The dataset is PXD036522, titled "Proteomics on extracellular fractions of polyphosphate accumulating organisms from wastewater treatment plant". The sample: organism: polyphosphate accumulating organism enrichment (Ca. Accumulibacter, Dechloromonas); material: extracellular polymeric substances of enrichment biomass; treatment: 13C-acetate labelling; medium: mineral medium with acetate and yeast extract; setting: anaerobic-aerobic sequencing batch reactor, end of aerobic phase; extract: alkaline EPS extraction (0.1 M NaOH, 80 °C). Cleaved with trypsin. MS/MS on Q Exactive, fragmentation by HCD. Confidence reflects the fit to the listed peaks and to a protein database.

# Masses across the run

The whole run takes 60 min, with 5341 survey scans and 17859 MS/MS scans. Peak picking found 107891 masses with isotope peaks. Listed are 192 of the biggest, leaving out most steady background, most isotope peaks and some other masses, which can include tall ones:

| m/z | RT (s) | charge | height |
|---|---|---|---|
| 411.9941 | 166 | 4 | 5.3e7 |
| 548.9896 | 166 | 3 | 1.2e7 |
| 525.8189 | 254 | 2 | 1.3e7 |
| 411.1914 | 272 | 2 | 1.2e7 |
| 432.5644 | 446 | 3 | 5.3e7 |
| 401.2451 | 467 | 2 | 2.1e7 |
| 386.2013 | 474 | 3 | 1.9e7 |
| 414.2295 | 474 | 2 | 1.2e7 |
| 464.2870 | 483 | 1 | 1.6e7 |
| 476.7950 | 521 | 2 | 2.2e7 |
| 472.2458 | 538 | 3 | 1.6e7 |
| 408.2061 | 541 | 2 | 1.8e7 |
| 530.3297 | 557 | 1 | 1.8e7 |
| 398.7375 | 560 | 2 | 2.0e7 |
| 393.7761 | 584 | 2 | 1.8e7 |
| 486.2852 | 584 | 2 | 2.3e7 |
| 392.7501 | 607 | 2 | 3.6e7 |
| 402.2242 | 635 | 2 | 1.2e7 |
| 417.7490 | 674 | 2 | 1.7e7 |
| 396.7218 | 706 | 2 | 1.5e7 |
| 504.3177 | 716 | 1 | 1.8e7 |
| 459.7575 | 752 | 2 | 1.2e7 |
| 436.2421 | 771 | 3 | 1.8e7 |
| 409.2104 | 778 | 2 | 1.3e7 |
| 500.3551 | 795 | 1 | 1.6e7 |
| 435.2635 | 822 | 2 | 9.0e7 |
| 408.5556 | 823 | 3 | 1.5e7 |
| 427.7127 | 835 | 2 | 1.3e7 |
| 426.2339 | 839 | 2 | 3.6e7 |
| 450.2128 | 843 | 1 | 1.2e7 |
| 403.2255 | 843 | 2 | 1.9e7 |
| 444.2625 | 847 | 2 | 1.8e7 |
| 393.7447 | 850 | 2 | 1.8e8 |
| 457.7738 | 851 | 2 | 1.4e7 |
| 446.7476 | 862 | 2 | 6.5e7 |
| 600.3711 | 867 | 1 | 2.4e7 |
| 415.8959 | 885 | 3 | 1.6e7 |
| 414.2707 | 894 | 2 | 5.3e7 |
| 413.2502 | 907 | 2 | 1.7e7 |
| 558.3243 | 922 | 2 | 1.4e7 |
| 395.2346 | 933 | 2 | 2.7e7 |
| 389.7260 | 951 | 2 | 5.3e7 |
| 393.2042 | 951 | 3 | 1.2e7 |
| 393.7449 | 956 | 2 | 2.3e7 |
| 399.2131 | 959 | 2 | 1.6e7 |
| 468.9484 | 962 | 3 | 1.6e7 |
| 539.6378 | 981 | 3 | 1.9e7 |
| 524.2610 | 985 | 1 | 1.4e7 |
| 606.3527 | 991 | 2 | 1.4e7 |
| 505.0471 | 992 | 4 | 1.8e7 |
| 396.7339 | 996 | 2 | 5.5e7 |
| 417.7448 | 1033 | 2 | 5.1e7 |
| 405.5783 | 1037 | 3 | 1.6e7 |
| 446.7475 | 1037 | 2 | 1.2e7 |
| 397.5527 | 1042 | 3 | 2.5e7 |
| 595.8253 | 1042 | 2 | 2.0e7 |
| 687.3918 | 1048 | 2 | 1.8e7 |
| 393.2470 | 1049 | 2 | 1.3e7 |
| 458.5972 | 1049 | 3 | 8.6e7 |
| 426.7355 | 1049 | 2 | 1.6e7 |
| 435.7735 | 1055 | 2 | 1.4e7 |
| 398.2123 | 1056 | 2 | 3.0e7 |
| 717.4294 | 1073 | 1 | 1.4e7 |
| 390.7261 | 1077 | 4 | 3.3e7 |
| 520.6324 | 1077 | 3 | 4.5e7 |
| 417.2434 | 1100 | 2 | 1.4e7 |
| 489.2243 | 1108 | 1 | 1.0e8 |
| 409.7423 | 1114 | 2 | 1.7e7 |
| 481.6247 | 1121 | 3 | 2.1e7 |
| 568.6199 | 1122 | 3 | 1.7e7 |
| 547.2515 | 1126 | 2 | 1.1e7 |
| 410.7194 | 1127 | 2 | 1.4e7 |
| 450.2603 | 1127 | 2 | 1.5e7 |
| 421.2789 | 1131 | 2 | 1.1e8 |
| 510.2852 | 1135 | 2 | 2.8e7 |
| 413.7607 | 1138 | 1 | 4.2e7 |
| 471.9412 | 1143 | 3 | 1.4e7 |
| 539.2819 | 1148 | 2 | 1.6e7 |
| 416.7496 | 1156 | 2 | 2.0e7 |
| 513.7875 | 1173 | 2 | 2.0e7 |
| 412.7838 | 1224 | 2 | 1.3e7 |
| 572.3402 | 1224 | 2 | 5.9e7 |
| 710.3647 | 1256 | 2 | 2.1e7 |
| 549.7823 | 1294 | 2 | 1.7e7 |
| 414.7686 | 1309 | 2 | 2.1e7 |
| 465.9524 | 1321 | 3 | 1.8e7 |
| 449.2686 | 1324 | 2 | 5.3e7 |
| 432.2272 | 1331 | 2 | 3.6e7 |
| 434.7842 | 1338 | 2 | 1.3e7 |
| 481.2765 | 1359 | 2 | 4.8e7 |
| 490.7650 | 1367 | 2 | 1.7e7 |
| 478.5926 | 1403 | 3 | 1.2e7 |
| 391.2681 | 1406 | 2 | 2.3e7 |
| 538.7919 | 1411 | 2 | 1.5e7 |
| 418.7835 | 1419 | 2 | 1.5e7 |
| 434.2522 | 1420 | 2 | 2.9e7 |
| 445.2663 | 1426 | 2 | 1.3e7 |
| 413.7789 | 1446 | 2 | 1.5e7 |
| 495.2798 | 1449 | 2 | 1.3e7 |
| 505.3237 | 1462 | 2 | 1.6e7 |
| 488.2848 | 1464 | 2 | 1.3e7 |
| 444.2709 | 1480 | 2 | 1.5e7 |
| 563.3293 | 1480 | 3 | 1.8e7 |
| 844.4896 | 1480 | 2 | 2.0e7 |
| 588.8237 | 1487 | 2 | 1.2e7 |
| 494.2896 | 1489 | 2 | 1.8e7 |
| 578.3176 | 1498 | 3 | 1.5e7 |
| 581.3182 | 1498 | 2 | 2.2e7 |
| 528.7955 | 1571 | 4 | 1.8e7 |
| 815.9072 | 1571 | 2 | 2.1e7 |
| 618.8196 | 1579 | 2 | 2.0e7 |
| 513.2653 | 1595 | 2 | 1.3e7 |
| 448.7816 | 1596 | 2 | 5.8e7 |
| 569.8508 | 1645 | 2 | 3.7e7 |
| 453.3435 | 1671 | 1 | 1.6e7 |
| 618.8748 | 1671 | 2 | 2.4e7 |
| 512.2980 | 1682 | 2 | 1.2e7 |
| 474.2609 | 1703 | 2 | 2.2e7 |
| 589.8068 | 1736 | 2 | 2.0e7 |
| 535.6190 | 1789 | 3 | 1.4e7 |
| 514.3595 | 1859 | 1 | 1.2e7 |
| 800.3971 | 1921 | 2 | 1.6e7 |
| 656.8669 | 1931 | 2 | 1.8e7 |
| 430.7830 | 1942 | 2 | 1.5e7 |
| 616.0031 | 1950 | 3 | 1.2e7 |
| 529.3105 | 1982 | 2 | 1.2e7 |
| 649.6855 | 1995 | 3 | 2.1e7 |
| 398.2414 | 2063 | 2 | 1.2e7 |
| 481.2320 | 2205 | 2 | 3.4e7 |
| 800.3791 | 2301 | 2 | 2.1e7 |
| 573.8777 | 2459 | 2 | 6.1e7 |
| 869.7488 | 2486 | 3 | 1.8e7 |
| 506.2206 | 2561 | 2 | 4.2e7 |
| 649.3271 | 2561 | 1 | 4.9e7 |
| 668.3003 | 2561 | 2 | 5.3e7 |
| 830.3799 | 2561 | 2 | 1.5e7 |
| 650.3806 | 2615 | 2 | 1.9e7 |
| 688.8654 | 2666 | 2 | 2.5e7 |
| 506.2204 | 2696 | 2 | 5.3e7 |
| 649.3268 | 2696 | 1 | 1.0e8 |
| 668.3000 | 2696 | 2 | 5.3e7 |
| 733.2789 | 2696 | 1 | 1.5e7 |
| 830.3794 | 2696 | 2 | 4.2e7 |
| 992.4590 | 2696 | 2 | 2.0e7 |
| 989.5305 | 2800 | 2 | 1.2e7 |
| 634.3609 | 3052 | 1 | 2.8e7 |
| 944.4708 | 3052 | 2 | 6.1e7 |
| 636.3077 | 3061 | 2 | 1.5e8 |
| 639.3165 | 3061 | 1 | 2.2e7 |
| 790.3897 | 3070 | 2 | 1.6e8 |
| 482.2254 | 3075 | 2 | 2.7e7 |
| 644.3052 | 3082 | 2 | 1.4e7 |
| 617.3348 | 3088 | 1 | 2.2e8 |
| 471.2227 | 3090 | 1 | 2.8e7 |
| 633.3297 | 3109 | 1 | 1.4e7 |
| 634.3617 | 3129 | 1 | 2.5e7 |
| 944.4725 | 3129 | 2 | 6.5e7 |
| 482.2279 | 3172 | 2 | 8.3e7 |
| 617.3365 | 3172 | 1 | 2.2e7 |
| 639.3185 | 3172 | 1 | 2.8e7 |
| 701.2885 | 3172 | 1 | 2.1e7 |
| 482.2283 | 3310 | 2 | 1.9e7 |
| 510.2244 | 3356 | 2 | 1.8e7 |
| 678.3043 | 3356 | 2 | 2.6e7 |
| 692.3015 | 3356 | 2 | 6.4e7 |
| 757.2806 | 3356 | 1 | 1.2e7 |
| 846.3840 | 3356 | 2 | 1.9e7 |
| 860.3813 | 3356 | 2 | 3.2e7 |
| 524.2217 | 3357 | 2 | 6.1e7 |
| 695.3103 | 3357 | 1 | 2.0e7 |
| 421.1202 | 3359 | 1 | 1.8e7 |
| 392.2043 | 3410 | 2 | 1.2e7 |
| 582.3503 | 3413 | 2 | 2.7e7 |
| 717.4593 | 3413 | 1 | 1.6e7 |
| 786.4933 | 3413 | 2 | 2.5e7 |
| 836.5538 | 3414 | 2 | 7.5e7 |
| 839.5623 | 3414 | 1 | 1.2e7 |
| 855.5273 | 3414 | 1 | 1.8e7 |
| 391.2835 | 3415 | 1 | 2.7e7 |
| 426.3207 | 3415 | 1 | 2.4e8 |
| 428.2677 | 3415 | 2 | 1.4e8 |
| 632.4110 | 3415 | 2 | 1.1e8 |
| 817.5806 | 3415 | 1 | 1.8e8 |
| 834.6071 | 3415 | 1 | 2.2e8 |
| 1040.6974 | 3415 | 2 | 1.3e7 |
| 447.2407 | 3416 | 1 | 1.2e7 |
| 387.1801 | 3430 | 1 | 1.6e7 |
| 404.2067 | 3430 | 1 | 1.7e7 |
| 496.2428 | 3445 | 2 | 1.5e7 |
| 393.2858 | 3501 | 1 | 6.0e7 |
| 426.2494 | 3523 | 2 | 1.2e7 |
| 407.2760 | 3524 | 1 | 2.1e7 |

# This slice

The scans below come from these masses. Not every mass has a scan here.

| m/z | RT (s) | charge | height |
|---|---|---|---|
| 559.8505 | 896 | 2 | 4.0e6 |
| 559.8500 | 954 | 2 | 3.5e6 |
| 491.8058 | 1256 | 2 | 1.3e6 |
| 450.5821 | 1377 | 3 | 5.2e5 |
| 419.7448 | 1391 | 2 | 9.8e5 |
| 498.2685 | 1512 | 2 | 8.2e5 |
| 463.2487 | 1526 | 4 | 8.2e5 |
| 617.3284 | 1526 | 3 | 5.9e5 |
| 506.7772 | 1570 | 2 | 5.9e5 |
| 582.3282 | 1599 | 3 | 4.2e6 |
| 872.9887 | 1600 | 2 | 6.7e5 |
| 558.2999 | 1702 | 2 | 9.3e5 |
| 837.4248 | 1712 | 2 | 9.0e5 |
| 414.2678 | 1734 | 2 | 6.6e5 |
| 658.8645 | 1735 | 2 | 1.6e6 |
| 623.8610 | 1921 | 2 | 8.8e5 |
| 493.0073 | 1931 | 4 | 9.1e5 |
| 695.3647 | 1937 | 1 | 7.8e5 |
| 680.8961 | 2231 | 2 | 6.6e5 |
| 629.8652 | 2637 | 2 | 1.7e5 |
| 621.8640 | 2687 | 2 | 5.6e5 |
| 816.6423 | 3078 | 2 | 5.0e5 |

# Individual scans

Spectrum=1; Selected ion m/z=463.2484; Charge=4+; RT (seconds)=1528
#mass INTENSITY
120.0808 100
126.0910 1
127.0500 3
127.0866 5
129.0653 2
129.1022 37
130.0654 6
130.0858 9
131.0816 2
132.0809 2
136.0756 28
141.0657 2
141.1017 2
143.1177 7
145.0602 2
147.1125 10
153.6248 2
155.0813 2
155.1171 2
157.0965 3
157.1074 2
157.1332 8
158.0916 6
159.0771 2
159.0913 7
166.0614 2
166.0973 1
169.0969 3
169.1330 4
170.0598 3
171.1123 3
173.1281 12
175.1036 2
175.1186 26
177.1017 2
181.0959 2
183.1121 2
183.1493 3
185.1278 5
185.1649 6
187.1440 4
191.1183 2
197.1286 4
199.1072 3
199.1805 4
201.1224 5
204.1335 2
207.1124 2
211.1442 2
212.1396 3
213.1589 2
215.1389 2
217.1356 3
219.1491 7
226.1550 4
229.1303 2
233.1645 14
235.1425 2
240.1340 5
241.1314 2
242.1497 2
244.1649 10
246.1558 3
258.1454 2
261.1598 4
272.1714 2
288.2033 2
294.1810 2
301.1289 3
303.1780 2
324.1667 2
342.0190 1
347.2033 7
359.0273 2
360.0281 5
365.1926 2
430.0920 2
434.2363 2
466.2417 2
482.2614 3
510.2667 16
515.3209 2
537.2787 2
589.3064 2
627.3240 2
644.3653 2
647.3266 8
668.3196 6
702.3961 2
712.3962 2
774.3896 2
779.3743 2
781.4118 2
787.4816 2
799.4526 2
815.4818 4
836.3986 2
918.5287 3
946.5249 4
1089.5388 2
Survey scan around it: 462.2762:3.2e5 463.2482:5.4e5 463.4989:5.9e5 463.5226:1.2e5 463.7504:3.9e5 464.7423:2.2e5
Best hit: GSLFVTRPTLMHYTAR [very likely]
Peak annotations:
  120.0808 F immonium
  127.0500 b2-H2O
  136.0756 Y immonium
  145.0602 b2
  157.1074 y1-H2O
  158.0916 y1-NH3
  171.1123 PT-CO internal
  173.1281 SL-CO internal
  175.1186 y1
  181.0959 PT-H2O internal
  183.1121 SL-H2O internal
  187.1440 TL-CO internal
  197.1286 TL-H2O internal
  199.1072 PT internal
  201.1224 SL internal
  215.1389 TL internal
  229.1303 y2-NH3
  233.1645 LF-CO internal
  240.1340 b3-H2O
  246.1558 y2
  258.1454 b3
  261.1598 LF internal
  301.1289 HY internal
  324.1667 y5 2+
  347.2033 y3
  510.2667 y4
  647.3266 y5

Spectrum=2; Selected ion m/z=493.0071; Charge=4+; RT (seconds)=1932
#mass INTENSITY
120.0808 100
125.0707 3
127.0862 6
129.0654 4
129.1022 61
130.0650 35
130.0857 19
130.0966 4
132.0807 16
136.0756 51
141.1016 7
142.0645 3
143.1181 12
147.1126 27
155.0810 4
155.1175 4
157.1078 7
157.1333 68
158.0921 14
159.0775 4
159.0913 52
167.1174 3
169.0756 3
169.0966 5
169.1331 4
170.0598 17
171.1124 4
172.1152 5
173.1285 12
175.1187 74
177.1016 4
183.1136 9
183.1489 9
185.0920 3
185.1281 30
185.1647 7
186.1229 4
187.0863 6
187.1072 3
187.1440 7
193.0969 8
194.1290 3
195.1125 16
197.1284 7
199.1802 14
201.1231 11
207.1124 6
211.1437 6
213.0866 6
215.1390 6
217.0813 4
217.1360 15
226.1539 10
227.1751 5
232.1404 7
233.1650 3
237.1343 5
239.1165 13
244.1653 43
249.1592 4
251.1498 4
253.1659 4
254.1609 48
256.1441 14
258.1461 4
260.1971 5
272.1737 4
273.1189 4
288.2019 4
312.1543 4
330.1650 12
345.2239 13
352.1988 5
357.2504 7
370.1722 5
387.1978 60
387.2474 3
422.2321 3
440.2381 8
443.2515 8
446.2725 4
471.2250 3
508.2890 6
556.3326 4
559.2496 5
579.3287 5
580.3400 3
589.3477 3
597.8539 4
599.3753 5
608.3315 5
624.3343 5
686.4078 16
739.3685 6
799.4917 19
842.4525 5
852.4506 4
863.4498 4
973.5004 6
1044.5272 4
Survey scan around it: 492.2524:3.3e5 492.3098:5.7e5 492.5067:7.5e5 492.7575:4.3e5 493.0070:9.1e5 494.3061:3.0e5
Best hit: RPWPAMIRTIWGDPDR picked at isotope +2 [near certain]
Peak annotations:
  157.1078 y1-H2O
  158.0921 y1-NH3
  159.0913 W immonium
  175.1187 y1
  237.1343 b2-NH3
  254.1609 b2
  273.1189 y2-NH3
  370.1722 y3-NH3
  387.1978 y3
  422.2321 b3-H2O
  440.2381 b3
  471.2250 y8-H2O 2+
  559.2496 y5
  608.3315 b5
  739.3685 b6
  852.4506 b7

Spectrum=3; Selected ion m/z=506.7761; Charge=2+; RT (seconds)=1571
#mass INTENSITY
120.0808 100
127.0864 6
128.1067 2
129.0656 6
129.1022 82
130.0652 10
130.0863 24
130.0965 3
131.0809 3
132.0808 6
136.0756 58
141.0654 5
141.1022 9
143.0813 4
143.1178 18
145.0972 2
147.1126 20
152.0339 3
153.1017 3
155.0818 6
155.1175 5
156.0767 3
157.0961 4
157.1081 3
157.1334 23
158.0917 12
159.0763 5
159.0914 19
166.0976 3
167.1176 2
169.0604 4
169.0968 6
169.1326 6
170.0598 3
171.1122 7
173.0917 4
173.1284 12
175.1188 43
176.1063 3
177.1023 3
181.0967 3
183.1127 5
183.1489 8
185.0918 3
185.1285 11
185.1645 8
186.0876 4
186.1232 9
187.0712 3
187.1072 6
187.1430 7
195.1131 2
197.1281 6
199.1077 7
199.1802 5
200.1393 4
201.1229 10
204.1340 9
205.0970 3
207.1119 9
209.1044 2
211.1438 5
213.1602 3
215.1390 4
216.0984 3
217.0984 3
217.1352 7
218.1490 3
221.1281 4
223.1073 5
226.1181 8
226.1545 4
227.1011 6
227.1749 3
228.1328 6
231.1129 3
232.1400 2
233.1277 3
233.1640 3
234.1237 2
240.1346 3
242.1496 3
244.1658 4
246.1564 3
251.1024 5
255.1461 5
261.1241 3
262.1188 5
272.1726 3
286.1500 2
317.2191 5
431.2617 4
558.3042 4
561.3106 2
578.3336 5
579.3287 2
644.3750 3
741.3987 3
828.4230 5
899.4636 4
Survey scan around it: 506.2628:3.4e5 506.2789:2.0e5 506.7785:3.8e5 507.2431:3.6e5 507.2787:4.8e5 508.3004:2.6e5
Best hit: IASYFNLGK [near certain]
Peak annotations:
  120.0808 F immonium
  129.1022 y1-H2O
  130.0863 y1-NH3
  136.0756 Y immonium
  147.1126 y1
  157.1334 a2
  167.1176 b2-H2O
  185.1285 b2
  186.1232 y2-H2O
  187.1072 y2-NH3
  204.1340 y2
  244.1658 a3
  317.2191 y3
  431.2617 y4
  561.3106 y5-NH3
  578.3336 y5
  741.3987 y6
  828.4230 y7
  899.4636 y8

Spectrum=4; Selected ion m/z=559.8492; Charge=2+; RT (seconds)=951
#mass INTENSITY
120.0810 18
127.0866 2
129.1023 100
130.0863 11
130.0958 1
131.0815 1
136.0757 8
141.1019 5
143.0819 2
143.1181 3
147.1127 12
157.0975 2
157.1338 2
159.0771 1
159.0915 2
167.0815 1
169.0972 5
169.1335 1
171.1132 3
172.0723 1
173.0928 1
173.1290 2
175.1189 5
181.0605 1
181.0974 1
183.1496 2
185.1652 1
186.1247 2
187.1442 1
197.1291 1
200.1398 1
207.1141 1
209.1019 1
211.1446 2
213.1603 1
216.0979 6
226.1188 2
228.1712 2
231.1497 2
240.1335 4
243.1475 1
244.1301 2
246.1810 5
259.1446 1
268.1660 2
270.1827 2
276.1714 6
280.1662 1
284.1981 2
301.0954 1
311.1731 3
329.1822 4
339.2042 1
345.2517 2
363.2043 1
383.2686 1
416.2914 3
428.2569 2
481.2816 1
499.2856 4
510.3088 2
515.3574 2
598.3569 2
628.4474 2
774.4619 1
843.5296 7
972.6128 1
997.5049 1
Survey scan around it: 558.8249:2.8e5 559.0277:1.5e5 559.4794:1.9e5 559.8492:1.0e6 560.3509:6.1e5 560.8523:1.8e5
Best hit: FKSQIVAVVK [near certain]
Peak annotations:
  120.0810 F immonium
  129.1023 y1-H2O
  130.0863 y1-NH3
  147.1127 y1
  228.1712 y2-H2O
  246.1810 y2
  259.1446 b2-NH3
  270.1827 VAV internal
  276.1714 b2
  284.1981 IVA internal
  311.1731 SQI-H2O internal
  329.1822 SQI internal
  345.2517 y3
  363.2043 b3
  383.2686 IVAV internal
  416.2914 y4
  428.2569 b8-H2O 2+
  515.3574 y5
  628.4474 y6
  774.4619 b7
  843.5296 y8

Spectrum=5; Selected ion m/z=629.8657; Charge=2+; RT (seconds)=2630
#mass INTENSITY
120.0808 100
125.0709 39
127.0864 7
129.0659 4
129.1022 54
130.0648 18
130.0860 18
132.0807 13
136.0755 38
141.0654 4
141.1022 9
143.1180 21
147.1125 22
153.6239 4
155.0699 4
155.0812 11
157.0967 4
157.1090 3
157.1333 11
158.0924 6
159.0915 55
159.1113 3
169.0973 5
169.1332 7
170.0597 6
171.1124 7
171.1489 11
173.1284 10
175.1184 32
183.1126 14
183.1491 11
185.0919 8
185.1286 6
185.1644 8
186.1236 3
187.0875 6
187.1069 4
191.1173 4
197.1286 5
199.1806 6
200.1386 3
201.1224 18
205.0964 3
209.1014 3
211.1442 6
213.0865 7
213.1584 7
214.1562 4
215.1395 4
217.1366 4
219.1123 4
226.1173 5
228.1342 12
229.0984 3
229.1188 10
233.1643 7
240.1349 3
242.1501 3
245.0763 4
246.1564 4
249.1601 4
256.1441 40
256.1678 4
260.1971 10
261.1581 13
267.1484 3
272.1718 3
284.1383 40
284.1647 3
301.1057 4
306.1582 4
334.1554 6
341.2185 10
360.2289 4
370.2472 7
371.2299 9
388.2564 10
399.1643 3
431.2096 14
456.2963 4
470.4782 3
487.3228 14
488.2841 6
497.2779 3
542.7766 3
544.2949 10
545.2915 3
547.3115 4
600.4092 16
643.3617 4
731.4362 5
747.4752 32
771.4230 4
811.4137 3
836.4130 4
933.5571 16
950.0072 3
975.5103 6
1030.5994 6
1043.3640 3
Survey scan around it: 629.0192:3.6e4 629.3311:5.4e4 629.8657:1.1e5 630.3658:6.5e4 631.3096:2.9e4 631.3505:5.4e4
Best hit: IDPWFLVQIK [near certain]
Peak annotations:
  120.0808 F immonium
  129.1022 y1-H2O
  130.0860 y1-NH3
  147.1125 y1
  159.0915 W immonium
  201.1224 a2
  229.1188 b2
  260.1971 y2
  341.2185 LVQ internal
  360.2289 FLV internal
  370.2472 y3-H2O
  371.2299 y3-NH3
  388.2564 y3
  399.1643 DPW internal
  431.2096 PWF internal
  487.3228 y4
  488.2841 FLVQ internal
  544.2949 PWFL internal
  600.4092 y5
  643.3617 PWFLV internal
  747.4752 y6
  771.4230 PWFLVQ internal
  933.5571 y7
  1030.5994 y8

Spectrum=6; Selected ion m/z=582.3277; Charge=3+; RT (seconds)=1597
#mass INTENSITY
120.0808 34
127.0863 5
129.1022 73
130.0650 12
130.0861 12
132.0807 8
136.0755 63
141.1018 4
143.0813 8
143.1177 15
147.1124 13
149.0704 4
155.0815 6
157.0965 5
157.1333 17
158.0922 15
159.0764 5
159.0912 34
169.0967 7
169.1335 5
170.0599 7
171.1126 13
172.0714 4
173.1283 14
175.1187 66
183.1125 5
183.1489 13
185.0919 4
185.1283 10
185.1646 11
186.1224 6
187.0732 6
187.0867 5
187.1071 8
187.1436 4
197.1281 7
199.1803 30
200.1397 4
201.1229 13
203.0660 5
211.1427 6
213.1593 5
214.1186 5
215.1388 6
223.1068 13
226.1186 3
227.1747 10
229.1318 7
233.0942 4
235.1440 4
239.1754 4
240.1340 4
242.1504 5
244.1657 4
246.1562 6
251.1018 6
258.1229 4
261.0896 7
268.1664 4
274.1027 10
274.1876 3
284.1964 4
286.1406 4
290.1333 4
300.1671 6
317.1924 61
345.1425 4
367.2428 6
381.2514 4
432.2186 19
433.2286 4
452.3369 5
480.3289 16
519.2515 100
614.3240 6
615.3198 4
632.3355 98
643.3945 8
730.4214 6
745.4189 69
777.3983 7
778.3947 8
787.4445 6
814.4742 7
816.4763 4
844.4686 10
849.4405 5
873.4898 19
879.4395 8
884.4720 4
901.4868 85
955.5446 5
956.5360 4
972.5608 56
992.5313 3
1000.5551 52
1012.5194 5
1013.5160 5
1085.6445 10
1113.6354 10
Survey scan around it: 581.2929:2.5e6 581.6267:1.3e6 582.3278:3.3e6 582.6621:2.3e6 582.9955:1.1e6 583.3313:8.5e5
Best hit: RPIIYSGGGVILSDAAR [near certain]
Peak annotations:
  129.1022 GV-CO internal
  136.0755 Y immonium
  143.0813 AA internal
  157.0965 GV internal
  158.0922 y1-NH3
  172.0714 GGG internal
  173.1283 LS-CO internal
  175.1187 y1
  183.1125 LS-H2O internal
  183.1489 PI-CO internal
  185.1646 VI-CO internal
  199.1803 II-CO internal
  201.1229 LS internal
  203.0660 SD internal
  211.1427 PI internal
  213.1593 VI internal
  214.1186 GGV internal
  223.1068 YS-CO internal
  227.1747 II internal
  229.1318 y2-NH3
  246.1562 y2
  251.1018 YS internal
  274.1027 SDA internal
  300.1671 y3-NH3
  317.1924 y3
  345.1425 SDAA internal
  367.2428 b3
  432.2186 y4
  452.3369 a4
  480.3289 b4
  519.2515 y5
  614.3240 y6-H2O
  632.3355 y6
  643.3945 b5
  730.4214 b6
  745.4189 y7
  787.4445 b7
  816.4763 a8
  844.4686 b8
  873.4898 a9
  901.4868 b9
  972.5608 a10
  1000.5551 b10
  1085.6445 a11
  1113.6354 b11

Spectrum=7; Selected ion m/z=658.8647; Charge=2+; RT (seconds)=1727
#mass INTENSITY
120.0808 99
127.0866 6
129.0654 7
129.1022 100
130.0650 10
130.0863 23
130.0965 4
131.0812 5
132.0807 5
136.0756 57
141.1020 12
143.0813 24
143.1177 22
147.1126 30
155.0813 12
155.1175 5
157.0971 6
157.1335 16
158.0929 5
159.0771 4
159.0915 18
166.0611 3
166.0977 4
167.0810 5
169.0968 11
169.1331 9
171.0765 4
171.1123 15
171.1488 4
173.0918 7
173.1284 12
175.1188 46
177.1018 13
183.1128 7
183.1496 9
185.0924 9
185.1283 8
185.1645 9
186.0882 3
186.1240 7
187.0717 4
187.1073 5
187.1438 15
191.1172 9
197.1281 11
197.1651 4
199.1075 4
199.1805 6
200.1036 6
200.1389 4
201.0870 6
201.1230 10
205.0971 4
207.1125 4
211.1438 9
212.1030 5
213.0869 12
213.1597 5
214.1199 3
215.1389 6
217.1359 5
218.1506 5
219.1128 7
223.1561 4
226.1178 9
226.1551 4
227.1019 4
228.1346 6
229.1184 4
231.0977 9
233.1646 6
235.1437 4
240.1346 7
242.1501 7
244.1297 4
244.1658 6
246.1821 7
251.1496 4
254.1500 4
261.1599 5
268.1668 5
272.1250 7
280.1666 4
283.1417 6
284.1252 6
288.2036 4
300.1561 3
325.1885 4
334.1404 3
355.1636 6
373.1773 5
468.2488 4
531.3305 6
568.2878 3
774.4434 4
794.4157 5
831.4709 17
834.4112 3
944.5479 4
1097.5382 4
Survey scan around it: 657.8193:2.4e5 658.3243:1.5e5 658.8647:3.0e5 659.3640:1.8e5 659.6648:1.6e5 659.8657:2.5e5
Best hit: AAETLGGSVWVVK [near certain]
Peak annotations:
  129.1022 y1-H2O
  130.0863 y1-NH3
  143.0813 b2
  147.1126 y1
  159.0915 W immonium
  244.1297 a3
  246.1821 y2
  272.1250 b3
  355.1636 b4-H2O
  373.1773 b4
  468.2488 b5-H2O
  531.3305 y4
  774.4434 y7
  831.4709 y8
  944.5479 y9

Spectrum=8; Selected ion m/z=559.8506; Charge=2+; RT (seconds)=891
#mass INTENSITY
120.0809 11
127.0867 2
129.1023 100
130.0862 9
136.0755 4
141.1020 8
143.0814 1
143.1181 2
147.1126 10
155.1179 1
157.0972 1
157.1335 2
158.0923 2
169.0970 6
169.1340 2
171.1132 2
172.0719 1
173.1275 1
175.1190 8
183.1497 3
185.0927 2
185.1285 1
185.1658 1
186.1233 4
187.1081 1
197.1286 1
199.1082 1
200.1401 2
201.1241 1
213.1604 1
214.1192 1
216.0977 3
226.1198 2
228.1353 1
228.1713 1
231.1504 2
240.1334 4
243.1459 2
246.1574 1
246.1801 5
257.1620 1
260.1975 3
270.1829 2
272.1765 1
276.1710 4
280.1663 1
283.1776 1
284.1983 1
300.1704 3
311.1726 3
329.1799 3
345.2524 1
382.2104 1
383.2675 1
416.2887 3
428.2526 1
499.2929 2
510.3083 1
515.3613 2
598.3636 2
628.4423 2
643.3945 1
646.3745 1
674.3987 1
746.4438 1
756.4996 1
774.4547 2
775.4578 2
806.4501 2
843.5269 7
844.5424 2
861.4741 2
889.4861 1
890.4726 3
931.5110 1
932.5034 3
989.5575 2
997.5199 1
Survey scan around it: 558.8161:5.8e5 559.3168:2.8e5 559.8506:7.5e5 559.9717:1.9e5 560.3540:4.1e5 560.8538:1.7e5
Same precursor as scan 4. Recurring here: that scan's b7, y1, y2, y3, y4, y5, y6 and y8.
Best hit: FKSQIVAVVK [near certain]
Peak annotations:
  120.0809 F immonium
  129.1023 y1-H2O
  130.0862 y1-NH3
  147.1126 y1
  228.1713 y2-H2O
  246.1801 y2
  276.1710 b2
  345.2524 y3
  416.2887 y4
  428.2526 b8-H2O 2+
  515.3613 y5
  628.4423 y6
  756.4996 y7
  774.4547 b7
  843.5269 y8

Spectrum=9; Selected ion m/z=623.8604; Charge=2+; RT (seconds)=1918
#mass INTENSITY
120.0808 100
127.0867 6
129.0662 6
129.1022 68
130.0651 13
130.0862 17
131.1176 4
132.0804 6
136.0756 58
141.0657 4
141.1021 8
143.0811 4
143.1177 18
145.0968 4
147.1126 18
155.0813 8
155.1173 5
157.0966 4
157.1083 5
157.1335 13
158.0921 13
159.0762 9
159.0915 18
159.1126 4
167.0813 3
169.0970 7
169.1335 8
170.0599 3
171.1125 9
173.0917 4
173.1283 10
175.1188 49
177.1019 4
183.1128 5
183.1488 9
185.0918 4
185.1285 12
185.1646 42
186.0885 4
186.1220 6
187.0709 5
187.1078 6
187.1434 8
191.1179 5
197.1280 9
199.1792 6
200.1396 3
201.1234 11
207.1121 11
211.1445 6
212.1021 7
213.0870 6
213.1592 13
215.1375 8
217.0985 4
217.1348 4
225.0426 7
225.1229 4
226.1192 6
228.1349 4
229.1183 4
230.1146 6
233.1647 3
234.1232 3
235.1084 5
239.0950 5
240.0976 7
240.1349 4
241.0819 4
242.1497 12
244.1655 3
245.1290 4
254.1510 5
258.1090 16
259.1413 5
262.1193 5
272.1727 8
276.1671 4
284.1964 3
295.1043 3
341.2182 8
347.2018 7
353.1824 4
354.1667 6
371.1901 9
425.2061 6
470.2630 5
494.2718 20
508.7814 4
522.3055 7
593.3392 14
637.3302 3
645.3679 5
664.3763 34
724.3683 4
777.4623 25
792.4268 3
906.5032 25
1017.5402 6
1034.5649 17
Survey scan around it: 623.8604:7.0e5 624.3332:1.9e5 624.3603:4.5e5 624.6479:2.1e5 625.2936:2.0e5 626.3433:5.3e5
Best hit: VLQEIAVFATR [near certain]
Peak annotations:
  120.0808 F immonium
  157.1083 y1-H2O
  158.0921 y1-NH3
  175.1188 y1
  185.1646 a2
  213.1592 b2
  259.1413 y2-NH3
  276.1671 y2
  284.1964 IAV internal
  341.2182 b3
  347.2018 y3
  353.1824 LQE-H2O internal
  371.1901 LQE internal
  470.2630 b4
  494.2718 y4
  508.7814 y9-H2O 2+
  593.3392 y5
  664.3763 y6
  777.4623 y7
  906.5032 y8
  1017.5402 y9-NH3
  1034.5649 y9

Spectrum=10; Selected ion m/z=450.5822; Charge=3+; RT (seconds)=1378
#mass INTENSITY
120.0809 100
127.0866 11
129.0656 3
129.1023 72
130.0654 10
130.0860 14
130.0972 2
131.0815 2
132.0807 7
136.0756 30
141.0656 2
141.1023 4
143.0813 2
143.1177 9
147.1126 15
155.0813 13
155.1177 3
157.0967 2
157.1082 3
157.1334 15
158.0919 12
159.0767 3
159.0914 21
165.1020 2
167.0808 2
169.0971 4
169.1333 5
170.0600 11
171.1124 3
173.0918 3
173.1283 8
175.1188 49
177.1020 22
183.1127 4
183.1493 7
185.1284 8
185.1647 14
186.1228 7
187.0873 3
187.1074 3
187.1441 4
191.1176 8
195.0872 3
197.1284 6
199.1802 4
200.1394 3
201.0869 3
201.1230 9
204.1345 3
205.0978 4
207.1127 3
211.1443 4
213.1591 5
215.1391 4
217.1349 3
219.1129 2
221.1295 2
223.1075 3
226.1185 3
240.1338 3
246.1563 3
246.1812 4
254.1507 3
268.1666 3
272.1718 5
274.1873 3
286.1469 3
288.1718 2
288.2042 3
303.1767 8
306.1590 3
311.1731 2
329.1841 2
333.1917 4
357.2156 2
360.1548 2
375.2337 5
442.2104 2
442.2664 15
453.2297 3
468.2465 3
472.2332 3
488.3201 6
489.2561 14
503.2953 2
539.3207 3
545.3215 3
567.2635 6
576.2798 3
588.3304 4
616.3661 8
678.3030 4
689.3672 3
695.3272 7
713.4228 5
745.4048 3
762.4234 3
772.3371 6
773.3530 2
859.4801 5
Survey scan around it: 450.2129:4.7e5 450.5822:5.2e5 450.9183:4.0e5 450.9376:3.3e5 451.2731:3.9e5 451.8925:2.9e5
Best hit: AFSGKGTLVWGAR [very likely]
Peak annotations:
  120.0809 F immonium
  157.1082 y1-H2O
  158.0919 y1-NH3
  159.0914 W immonium
  175.1188 y1
  191.1176 a2
  219.1129 b2
  246.1563 y2
  286.1469 y3-NH3
  303.1767 y3
  472.2332 y4-NH3
  489.2561 y4
  588.3304 y5
  762.4234 b8
  859.4801 y8

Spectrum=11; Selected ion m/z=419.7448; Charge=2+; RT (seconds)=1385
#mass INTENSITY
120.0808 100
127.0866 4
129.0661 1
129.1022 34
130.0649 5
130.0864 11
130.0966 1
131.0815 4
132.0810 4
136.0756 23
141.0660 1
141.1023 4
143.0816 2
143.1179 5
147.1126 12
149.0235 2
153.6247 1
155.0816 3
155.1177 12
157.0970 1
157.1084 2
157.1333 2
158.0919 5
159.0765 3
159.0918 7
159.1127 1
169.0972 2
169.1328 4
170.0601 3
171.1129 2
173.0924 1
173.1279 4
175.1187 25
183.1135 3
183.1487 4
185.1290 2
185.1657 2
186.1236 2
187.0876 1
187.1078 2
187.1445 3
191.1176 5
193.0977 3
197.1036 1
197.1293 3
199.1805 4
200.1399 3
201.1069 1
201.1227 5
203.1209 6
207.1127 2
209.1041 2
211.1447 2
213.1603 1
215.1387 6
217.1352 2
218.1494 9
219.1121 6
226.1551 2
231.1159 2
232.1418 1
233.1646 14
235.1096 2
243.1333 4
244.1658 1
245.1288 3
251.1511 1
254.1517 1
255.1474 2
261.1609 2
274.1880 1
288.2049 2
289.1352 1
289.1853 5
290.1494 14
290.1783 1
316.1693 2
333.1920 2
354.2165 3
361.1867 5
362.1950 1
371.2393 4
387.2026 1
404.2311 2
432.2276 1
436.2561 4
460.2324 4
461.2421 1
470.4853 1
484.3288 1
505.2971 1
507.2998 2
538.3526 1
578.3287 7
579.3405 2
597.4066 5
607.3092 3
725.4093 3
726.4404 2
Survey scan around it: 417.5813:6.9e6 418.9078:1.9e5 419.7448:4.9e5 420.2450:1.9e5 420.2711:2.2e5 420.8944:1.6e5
Best hit: AAFIFAAK [near certain]
Peak annotations:
  120.0808 F immonium
  129.1022 y1-H2O
  130.0864 y1-NH3
  143.0816 b2
  147.1126 y1
  200.1399 y2-H2O
  201.1227 y2-NH3
  218.1494 y2
  289.1853 y3
  290.1494 b3
  436.2561 y4

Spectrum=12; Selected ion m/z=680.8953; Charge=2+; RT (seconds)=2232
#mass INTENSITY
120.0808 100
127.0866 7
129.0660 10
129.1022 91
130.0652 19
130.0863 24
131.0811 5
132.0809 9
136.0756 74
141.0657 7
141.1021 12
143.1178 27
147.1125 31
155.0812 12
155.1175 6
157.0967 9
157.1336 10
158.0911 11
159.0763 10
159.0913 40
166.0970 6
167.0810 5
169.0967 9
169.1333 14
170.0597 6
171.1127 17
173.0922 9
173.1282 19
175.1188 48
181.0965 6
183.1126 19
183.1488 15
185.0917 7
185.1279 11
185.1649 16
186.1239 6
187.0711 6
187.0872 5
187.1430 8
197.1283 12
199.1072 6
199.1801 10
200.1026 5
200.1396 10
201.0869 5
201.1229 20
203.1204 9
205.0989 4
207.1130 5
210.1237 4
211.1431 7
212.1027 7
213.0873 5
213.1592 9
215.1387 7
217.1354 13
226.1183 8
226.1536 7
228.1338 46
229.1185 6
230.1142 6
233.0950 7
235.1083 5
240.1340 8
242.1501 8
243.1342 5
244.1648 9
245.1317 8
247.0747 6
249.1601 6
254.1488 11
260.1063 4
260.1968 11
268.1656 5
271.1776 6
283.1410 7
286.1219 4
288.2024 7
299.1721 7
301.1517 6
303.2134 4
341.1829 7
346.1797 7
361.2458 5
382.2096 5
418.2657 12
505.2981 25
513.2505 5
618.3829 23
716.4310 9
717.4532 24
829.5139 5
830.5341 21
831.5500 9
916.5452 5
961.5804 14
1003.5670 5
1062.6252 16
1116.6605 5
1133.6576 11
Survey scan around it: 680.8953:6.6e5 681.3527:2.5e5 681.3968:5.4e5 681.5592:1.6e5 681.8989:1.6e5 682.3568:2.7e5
Best hit: GAVATMLVLSGTLK [near certain]
Peak annotations:
  129.0660 b2
  129.1022 y1-H2O
  130.0863 y1-NH3
  147.1125 y1
  200.1396 a3
  210.1237 b3-H2O
  228.1338 b3
  242.1501 AVA internal
  260.1968 y2
  271.1776 a4
  299.1721 b4
  346.1797 TML internal
  361.2458 y3
  382.2096 b5-H2O
  418.2657 y4
  505.2981 y5
  513.2505 b6-H2O
  618.3829 y6
  717.4532 y7
  830.5341 y8
  961.5804 y9
  1062.6252 y10
  1133.6576 y11

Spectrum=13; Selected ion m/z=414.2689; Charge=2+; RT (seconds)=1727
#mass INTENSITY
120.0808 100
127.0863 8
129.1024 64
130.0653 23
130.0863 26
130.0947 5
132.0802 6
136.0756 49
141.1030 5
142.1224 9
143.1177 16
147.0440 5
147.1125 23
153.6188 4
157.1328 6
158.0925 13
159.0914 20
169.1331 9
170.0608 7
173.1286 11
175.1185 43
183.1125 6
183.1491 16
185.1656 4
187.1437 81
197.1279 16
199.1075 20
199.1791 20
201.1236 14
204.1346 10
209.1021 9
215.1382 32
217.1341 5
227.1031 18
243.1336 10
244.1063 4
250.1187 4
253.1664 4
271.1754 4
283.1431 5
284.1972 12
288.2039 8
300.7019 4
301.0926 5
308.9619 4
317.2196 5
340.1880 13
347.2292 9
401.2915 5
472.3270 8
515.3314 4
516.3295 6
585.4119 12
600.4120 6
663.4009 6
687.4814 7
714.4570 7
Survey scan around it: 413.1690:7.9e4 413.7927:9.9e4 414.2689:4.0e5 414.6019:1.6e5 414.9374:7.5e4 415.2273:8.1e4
Best hit: IEALLLR [very likely]
Peak annotations:
  158.0925 y1-NH3
  175.1185 y1
  215.1382 a2
  243.1336 b2
  271.1754 y2-NH3
  288.2039 y2
  401.2915 y3
  585.4119 y5
  714.4570 y6

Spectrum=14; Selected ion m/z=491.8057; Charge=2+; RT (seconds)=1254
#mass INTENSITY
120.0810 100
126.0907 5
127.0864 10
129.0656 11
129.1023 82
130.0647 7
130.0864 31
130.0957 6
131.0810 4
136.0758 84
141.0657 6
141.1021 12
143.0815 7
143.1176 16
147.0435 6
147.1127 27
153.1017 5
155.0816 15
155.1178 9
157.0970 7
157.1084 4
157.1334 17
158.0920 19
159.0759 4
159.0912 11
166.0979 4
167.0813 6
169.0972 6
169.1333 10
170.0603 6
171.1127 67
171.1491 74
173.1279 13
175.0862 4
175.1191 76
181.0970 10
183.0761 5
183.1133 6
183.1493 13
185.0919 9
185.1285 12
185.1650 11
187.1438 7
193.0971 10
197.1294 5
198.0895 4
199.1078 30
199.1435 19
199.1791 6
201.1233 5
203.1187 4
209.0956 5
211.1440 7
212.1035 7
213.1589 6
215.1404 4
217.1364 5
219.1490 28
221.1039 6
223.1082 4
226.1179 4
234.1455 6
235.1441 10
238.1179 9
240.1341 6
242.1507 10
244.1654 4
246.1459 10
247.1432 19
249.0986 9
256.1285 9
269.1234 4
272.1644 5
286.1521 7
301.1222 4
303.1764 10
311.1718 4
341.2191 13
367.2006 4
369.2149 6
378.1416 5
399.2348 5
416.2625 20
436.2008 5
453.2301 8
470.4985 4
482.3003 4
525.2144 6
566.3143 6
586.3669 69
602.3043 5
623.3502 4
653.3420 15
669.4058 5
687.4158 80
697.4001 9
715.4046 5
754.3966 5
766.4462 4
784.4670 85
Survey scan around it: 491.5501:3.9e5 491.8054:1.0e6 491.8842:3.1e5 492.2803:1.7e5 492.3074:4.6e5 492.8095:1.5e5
Best hit: VVPTGLLQR [near certain]
Peak annotations:
  157.1084 y1-H2O
  158.0920 y1-NH3
  171.1491 a2
  175.1191 y1
  199.1435 b2
  238.1179 PTG-H2O internal
  256.1285 PTG internal
  286.1521 y2-NH3
  303.1764 y2
  369.2149 PTGL internal
  399.2348 y3-NH3
  416.2625 y3
  482.3003 PTGLL internal
  586.3669 y5
  669.4058 y6-H2O
  687.4158 y6
  784.4670 y7

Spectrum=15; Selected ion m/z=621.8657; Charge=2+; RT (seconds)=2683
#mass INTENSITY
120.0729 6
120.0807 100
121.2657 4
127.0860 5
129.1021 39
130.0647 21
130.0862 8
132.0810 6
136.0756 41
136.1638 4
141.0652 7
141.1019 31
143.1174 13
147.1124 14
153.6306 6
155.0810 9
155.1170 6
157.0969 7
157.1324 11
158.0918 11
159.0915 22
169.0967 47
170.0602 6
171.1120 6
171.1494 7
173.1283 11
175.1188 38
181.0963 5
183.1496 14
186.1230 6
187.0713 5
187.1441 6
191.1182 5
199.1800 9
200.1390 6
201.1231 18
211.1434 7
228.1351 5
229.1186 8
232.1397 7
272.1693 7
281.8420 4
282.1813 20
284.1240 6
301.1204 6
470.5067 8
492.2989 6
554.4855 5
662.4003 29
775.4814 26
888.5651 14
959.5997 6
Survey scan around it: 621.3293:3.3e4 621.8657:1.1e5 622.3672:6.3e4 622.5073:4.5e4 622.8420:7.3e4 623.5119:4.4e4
Best hit: ADPALLGLFLGR [near certain]
Peak annotations:
  120.0807 F immonium
  158.0918 y1-NH3
  175.1188 y1
  187.0713 b2
  232.1397 y2
  282.1813 PAL internal
  284.1240 b3
  662.4003 y6
  775.4814 y7
  888.5651 y8
  959.5997 y9

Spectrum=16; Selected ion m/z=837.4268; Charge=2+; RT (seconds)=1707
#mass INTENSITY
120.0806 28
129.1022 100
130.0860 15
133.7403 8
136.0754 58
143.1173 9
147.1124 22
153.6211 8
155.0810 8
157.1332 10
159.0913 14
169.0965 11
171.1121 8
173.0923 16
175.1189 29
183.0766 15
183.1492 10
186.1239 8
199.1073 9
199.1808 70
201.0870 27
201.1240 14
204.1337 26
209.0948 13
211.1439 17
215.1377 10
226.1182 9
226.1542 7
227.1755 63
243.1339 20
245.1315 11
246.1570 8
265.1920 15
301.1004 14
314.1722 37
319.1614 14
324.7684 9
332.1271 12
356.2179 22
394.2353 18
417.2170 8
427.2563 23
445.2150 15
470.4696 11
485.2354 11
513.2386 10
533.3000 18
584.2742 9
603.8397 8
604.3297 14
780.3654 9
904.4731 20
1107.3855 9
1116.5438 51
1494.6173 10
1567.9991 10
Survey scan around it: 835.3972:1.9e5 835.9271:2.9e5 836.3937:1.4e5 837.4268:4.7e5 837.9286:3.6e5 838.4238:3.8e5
Best hit: ILEAMPDGSGVATIDGK [near certain]
Peak annotations:
  129.1022 y1-H2O
  130.0860 y1-NH3
  147.1124 y1
  186.1239 y2-H2O
  199.1808 a2
  204.1337 y2
  227.1755 b2
  314.1722 LEA internal
  319.1614 y3
  332.1271 EAM internal
  356.2179 b3
  427.2563 b4
  445.2150 LEAM internal
  604.3297 y6
  904.4731 y10
  1116.5438 y12

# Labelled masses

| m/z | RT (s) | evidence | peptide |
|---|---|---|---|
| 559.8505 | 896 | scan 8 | FKSQIVAVVK |
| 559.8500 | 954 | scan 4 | FKSQIVAVVK |
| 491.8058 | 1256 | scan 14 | VVPTGLLQR |
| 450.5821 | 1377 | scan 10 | AFSGKGTLVWGAR |
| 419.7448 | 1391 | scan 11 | AAFIFAAK |
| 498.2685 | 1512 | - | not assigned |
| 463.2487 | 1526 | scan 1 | GSLFVTRPTLMHYTAR |
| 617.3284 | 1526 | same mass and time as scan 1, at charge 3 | GSLFVTRPTLMHYTAR |
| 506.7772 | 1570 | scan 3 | IASYFNLGK |
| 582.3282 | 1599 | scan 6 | RPIIYSGGGVILSDAAR |
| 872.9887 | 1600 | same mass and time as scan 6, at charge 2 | RPIIYSGGGVILSDAAR |
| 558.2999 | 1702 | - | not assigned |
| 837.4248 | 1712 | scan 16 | ILEAMPDGSGVATIDGK |
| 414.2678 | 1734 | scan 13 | IEALLLR |
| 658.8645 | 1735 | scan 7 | AAETLGGSVWVVK |
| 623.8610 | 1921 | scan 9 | VLQEIAVFATR |
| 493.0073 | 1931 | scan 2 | RPWPAMIRTIWGDPDR picked at isotope +2 |
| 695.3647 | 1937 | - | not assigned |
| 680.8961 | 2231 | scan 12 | GAVATMLVLSGTLK |
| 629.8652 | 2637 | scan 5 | IDPWFLVQIK |
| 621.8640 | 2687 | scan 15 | ADPALLGLFLGR |
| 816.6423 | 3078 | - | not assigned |